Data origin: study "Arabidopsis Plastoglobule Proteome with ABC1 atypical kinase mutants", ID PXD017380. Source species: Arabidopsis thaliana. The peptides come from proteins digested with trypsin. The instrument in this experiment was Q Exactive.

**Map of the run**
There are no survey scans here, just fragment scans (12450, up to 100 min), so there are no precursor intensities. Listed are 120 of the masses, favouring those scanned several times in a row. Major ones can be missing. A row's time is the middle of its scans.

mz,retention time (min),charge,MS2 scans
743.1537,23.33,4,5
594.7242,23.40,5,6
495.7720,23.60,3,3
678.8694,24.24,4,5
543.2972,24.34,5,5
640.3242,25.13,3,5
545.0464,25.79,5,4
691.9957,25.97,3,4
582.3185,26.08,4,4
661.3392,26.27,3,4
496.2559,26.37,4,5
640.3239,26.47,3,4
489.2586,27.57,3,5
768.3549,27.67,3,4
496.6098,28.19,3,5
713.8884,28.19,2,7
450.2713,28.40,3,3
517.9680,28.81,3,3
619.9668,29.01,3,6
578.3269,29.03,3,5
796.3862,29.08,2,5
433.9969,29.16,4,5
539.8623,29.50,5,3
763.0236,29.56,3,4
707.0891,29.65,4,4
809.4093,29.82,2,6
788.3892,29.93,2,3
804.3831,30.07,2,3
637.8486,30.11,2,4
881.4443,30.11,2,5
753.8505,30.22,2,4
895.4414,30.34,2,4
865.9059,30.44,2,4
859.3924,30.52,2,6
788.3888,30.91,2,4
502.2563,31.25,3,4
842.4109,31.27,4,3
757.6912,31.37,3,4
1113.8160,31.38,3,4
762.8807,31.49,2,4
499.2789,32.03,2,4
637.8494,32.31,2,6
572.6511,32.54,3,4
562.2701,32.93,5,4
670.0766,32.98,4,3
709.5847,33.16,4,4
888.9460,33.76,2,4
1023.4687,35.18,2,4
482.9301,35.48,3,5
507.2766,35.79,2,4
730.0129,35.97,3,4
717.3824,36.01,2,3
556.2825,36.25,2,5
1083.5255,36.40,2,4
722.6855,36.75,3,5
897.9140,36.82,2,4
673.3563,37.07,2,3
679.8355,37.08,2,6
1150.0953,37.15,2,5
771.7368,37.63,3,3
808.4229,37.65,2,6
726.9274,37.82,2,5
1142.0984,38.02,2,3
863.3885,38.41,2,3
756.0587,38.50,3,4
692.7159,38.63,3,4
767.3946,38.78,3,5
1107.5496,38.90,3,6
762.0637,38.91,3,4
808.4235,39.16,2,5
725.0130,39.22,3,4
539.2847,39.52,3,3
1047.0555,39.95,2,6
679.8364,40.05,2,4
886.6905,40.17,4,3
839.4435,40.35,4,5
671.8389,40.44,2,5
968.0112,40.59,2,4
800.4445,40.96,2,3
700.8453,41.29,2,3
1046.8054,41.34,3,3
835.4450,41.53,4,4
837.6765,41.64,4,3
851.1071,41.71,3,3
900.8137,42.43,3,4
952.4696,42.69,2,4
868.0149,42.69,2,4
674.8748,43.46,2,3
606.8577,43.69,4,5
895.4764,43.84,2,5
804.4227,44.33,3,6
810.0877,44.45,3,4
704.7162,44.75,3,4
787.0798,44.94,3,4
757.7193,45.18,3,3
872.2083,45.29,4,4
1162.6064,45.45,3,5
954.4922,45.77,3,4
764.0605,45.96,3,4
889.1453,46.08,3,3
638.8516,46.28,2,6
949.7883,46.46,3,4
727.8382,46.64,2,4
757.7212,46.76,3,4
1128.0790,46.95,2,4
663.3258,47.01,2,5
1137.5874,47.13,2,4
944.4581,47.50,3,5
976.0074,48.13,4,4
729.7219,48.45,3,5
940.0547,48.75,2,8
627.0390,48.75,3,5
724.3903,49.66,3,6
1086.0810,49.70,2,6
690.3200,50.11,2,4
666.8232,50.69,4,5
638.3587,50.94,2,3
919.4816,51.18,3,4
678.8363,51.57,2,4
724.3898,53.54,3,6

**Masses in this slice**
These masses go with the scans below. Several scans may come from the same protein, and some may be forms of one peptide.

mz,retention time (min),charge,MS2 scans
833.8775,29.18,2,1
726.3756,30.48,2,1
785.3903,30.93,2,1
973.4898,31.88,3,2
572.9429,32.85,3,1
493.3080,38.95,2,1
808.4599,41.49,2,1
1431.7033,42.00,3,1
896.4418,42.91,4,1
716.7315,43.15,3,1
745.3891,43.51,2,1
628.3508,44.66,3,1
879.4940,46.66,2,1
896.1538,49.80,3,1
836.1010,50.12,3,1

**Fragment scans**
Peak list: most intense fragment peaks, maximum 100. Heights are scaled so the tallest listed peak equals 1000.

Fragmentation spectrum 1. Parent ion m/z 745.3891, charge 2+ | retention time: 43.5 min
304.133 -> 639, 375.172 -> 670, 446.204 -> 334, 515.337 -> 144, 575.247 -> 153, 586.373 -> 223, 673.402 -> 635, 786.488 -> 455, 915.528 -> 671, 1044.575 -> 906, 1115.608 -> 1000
Rank 1: (+27.99)-QFAAEEISAQVLR
ID confidence: 0.90
From: Heat shock 70 kDa protein 6, chloroplastic (HSP70-6, Q9STW6) (or a close relative)
Assignments: b2 304.133, b3 375.172, b4 446.204, y4 515.337, b5 575.247, y5 586.373, y6 673.402, y7 786.488, y8 915.528, y9 1044.575, y10 1115.608

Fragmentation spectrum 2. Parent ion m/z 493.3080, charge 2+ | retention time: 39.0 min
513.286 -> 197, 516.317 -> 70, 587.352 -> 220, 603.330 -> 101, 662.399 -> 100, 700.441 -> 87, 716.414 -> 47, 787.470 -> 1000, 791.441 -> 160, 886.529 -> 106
Rank 1: VVSIADLIR
ID confidence: 0.50
Could also be: VVSIADILR (0.50)
These differ only by I and L, which have the same mass.
From: RING-H2 finger protein ATL51 (ATL51, Q9SRQ8) (or a close relative)
Assignments (best match): y4 516.317, y5 587.352, y6 700.441, y7 787.470, y8 886.529

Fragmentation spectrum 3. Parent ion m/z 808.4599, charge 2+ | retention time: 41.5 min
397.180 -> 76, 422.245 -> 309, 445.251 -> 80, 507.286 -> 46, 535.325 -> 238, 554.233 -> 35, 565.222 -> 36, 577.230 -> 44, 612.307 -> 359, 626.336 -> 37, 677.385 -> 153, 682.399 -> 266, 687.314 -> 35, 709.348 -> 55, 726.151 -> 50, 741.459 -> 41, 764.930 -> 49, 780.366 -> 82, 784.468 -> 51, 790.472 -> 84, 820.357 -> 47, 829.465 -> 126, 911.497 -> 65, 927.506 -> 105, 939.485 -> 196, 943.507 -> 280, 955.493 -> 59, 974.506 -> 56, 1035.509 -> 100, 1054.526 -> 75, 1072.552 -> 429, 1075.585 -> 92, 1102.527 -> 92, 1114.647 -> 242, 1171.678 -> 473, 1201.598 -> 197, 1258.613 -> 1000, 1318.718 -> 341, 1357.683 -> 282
Rank 1: SPLFGPNLLGITTGTK
ID confidence: 0.90
From: Jacalin-related lectin 23 (JAL23, O80948) (or a close relative)
Assignments: b4 445.251, y5 507.286, internal PLFGPN 626.336, y7 677.385, y15 2+ 764.930, y8 790.472, y11 1114.647, y12 1171.678, y13 1318.718

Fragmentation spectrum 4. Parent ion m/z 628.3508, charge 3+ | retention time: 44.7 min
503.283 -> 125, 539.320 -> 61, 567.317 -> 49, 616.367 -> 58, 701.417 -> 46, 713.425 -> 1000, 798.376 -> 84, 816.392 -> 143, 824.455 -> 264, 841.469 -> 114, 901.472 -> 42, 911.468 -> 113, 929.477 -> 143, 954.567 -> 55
Rank 1: GPDVVGSFGLLQPLADGLK
ID confidence: 0.90
From: NADH-ubiquinone oxidoreductase chain 1 (ND1, P92558)
Assignments: y5 503.283, internal PLADGL 567.317, y6 616.367, y7 713.425, b9-H2O 798.376, b9 816.392, y8-NH3 824.455, y8 841.469, b10-H2O 911.468, b10 929.477, y9 954.567

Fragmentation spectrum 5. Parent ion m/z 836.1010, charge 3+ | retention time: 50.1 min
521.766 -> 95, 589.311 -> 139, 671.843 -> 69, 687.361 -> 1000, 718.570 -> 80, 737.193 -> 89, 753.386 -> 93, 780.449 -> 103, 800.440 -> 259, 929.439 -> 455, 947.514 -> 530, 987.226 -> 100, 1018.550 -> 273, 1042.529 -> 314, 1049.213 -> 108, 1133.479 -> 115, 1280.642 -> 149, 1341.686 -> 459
Rank 1: SPGALYPNEIIADFAFLPFGGGPR
ID confidence: 0.90
From: Cytochrome P450 97B3, chloroplastic (CYP97B3, O23365)
Assignments: y7 687.361, y8 800.440, b9 929.439, y9 947.514, y10 1018.550, b10 1042.529, y12 1280.642, b13 1341.686

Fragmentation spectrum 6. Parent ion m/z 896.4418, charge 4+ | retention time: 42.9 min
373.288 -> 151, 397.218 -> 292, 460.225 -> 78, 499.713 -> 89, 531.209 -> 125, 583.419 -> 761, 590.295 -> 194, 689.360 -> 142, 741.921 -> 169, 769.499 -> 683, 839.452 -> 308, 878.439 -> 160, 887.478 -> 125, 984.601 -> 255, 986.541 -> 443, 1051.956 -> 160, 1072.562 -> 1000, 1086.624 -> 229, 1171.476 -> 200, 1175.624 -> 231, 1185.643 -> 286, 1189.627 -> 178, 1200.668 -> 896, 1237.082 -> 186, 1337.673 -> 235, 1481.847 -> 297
Rank 1: TENDAADTGDYM(+15.99)IKPQSFTPAIDTSQWPILLK
ID confidence: 0.60
From: H/ACA ribonucleoprotein complex subunit 4 (CBF5, Q9LD90), if the peptide is right
Assignments: y3 373.288, internal PQSF 460.225, b5 531.209, y5 583.419, y6 769.499, y8 984.601, y10 1200.668, y13 1481.847

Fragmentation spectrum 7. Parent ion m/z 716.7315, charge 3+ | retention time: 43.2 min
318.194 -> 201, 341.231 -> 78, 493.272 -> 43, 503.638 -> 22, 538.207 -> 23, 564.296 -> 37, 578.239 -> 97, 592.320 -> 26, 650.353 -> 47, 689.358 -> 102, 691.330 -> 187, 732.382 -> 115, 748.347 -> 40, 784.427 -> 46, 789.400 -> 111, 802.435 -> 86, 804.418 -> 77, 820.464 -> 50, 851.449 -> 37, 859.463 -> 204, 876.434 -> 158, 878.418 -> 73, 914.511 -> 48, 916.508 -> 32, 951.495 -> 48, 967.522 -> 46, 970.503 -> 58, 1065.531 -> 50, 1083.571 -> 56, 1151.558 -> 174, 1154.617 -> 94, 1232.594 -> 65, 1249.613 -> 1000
Rank 1: GFLILNLKPSNFLLSDNDK
ID confidence: 0.90
From: Protein KINASE OF THE OUTER CHLOROPLAST MEMBRANE 1 (KOC1, Q8RWX4)
Assignments: y5 578.239, y12 2+ 689.358, y6 691.330, y7 804.418, y15 2+ 859.463, y8 951.495, y9 1065.531, y11-NH3 1232.594, y11 1249.613

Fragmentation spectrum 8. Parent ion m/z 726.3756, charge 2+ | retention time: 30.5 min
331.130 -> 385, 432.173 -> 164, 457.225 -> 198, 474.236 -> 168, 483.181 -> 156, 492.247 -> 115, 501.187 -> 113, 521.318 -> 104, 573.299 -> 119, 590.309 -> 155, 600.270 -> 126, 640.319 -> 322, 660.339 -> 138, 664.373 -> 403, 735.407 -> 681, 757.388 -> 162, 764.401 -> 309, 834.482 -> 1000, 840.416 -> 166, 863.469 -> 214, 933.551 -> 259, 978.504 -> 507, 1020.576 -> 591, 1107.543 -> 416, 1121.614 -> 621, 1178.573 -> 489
Rank 1: NSETSVVAGYTVPK
ID confidence: 0.90
From: Cytochrome P450, family 706, subfamily A, polypeptide 1 (CYP706A1, F4JLY4)
Assignments: b3 331.130, b4 432.173, b5-H2O 501.187, y5-NH3 590.309, b6-H2O 600.270, y13-H2O 2+ 660.339, y6 664.373, y7 735.407, y8 834.482, y9 933.551, y10 1020.576, y11 1121.614

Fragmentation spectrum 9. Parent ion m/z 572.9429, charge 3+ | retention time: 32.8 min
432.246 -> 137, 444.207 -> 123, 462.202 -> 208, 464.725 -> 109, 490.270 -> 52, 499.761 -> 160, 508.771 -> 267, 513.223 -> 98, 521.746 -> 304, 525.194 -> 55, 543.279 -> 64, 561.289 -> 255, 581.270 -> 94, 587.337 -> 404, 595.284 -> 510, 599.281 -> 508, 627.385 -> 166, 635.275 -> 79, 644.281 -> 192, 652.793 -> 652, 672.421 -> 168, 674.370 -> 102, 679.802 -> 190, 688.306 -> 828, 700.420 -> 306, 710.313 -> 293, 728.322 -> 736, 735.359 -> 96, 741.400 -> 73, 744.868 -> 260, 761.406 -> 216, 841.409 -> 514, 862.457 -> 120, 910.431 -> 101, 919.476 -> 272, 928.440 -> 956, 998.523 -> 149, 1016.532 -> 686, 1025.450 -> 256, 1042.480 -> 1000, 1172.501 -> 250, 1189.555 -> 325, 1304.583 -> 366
Rank 1: EVLADFNSIEHEEGK
ID confidence: 0.99
From: hypothetical protein (AT9943_LOCUS10295, A0A7G2EIX0)
Assignments: y4-H2O 444.207, y8 2+ 464.725, y9 2+ 521.746, internal EHEE 525.194, y5-H2O 581.270, y10 2+ 595.284, y5 599.281, y11-NH3 2+ 644.281, y11 2+ 652.793, y12-NH3 2+ 679.802, y12 2+ 688.306, y6-H2O 710.313, y6 728.322, y7 841.409, y8-H2O 910.431, y8 928.440, y9-NH3 1025.450, y9 1042.480, y10 1189.555, y11 1304.583

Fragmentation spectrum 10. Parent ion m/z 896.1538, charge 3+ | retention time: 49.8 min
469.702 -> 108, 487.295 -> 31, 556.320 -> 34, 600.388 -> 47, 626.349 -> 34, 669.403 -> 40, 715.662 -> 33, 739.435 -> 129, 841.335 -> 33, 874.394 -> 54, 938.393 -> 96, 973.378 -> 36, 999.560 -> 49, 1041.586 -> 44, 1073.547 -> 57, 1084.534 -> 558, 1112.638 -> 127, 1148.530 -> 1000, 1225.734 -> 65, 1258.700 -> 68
Rank 1: AILGDVGIPYLLLSIPLPSSDM(+15.99)TER
ID confidence: 0.90
From: Protein KINASE OF THE OUTER CHLOROPLAST MEMBRANE 1 (KOC1, Q8RWX4)
Assignments: y8 2+ 469.702, internal IPYL 487.295, b7 626.349, b8 739.435, y7 841.335, y8-CH4SO 874.394, y8 938.393, b10 999.560, y10-CH4SO 1084.534, b11 1112.638, y10 1148.530, b12 1225.734

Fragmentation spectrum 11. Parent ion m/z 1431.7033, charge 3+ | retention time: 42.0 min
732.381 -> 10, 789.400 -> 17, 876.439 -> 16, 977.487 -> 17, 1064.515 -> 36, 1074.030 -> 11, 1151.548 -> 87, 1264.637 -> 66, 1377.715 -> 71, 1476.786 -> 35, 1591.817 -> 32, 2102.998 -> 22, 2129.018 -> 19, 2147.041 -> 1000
Rank 1: none found

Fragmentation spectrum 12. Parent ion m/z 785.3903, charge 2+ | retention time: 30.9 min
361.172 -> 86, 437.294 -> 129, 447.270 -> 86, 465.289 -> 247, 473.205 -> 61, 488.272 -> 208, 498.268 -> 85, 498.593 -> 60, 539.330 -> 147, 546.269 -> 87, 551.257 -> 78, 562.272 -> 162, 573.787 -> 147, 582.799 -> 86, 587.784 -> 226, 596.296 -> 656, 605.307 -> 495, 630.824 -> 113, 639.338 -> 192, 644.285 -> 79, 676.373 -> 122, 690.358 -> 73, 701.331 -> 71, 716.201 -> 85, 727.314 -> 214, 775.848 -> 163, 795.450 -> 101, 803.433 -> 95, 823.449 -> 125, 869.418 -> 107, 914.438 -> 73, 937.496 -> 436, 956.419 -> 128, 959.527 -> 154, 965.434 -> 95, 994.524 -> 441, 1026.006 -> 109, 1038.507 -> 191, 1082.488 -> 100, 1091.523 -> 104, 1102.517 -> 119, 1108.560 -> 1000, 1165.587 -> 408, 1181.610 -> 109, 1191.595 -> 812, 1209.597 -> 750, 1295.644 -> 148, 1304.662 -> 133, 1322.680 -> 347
Rank 1: unknown

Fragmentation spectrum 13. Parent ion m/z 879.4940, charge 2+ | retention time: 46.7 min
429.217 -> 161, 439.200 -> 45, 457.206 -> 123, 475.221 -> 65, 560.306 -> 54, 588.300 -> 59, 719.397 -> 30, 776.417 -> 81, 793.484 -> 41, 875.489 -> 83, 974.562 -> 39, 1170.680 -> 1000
Rank 1: EPTFIPVVVGLLDSSGK
ID confidence: 0.90
From: Puromycin-sensitive aminopeptidase (MPA1, Q8H0S9)
Assignments: b4-H2O 457.206, b4 475.221, b5 588.300, y7 719.397, y8 776.417, y9 875.489, y10 974.562, y12 1170.680

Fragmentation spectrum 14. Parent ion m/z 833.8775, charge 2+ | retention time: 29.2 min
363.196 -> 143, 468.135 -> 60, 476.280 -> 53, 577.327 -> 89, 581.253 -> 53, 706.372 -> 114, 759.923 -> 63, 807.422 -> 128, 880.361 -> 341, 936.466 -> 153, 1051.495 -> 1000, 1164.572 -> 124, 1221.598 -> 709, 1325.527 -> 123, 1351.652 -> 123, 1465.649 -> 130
Rank 1: SNDEGIDETETITSR
ID confidence: 0.99
From: Acid beta-fructofuranosidase 4, vacuolar (BFRUCT4, Q39041)
Assignments: y3 363.196, y4 476.280, y5 577.327, y6 706.372, y7 807.422, y8 936.466, y9 1051.495, y10 1164.572, y11 1221.598, y13 1465.649

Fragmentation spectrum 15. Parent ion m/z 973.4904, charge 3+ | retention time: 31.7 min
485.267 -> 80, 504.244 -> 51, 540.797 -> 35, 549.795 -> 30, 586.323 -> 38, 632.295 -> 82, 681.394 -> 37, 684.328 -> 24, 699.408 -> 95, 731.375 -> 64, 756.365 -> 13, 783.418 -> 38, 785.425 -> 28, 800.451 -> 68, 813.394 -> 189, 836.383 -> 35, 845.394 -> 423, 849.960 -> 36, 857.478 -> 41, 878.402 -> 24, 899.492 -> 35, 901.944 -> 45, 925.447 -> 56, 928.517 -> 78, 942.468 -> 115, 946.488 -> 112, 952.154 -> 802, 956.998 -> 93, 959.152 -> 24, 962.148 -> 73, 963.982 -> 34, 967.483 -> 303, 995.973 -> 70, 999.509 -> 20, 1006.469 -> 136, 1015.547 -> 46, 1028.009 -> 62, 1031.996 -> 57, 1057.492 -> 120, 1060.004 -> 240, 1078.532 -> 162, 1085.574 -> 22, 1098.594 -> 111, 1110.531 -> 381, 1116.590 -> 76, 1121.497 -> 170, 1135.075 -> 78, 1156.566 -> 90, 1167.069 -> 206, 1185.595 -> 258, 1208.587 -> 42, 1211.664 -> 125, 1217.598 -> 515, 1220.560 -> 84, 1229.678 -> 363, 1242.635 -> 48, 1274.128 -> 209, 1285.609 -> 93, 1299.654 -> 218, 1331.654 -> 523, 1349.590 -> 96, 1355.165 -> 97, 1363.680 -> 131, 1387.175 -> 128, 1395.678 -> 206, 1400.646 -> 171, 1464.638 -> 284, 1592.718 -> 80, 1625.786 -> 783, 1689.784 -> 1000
Rank 1: KQDITITGASTLPKDEVDQM(+15.99)VQEAER
ID confidence: 0.99
From: Heat shock 70 kDa protein 6, chloroplastic (HSP70-6, Q9STW6)
Assignments: b4 485.267, y4 504.244, b11-H2O 2+ 549.795, b5 586.323, y5 632.295, b6-H2O 681.394, b6 699.408, y6 731.375, b7-NH3 783.418, b15 2+ 785.425, b7 800.451, y14-CH4SO 2+ 813.394, y14-H2O 2+ 836.383, y14 2+ 845.394, b16 2+ 849.960, b8 857.478, y7 878.402, b17 2+ 899.492, y15 2+ 901.944, b9 928.517, y8-CH4SO 942.468, prec-CH4SO 3+ 952.154, b18 2+ 956.998, y17-CH4SO 2+ 963.982, prec-H2O 3+ 967.483, y17 2+ 995.973, y8 1006.469, b10 1015.547, y19-CH4SO 2+ 1028.009, y9-CH4SO 1057.492, y19 2+ 1060.004, y20-CH4SO 2+ 1078.532, b11-H2O 1098.594, y20 2+ 1110.531, b11 1116.590, y9 1121.497, b21-H2O 2+ 1135.075, y10-CH4SO 1156.566, y21 2+ 1167.069, y22-CH4SO 2+ 1185.595, y22-H2O 2+ 1208.587, b12-H2O 1211.664, y22 2+ 1217.598, y10 1220.560, b12 1229.678, y23 2+ 1274.128, y11-CH4SO 1285.609, b24-NH3 2+ 1299.654, y24 2+ 1331.654, y11 1349.590, b25-H2O 2+ 1363.680, y25-NH3 2+ 1387.175, y25 2+ 1395.678, y12 1464.638, y13 1592.718, y14-CH4SO 1625.786, y14 1689.784

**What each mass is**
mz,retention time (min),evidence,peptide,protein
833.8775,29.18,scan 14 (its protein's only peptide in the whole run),SNDEGIDETETITSR,BFRUCT4 (rests on one peptide)
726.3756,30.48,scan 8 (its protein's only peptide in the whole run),NSETSVVAGYTVPK,CYP706A1 (rests on one peptide)
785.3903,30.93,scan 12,not assigned,-
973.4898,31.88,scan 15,KQDITITGASTLPKDEVDQM(+15.99)VQEAER,HSP70-6
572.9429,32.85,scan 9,EVLADFNSIEHEEGK,hypothetical protein (A0A7G2EIX0)
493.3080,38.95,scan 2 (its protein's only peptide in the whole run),VVSIADLIR (I or L uncertain),ATL51 (or a close relative) (rests on one peptide)
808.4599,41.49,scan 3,SPLFGPNLLGITTGTK,JAL23 (or a close relative)
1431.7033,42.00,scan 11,not assigned,-
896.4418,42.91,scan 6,TENDAADTGDYM(+15.99)IKPQSFTPAIDTSQWPILLK (uncertain),"CBF5, if the peptide is right"
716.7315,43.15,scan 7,GFLILNLKPSNFLLSDNDK,KOC1
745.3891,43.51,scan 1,(+27.99)-QFAAEEISAQVLR,HSP70-6 (or a close relative)
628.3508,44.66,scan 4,GPDVVGSFGLLQPLADGLK,ND1
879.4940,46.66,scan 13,EPTFIPVVVGLLDSSGK,MPA1
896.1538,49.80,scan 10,AILGDVGIPYLLLSIPLPSSDM(+15.99)TER,KOC1
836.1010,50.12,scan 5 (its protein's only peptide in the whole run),SPGALYPNEIIADFAFLPFGGGPR,CYP97B3 (rests on one peptide)

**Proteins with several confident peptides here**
- Scans 1 and 15: 2 peptides of Heat shock 70 kDa protein 6, chloroplastic (HSP70-6, Q9STW6). These scans cover residues 185-197 and 567-592 of its 718 residues. 1 of the peptides could also come from a close relative.
- Scans 7 and 10: 2 peptides of Protein KINASE OF THE OUTER CHLOROPLAST MEMBRANE 1 (KOC1, Q8RWX4). These scans cover residues 163-206 of its 611 residues.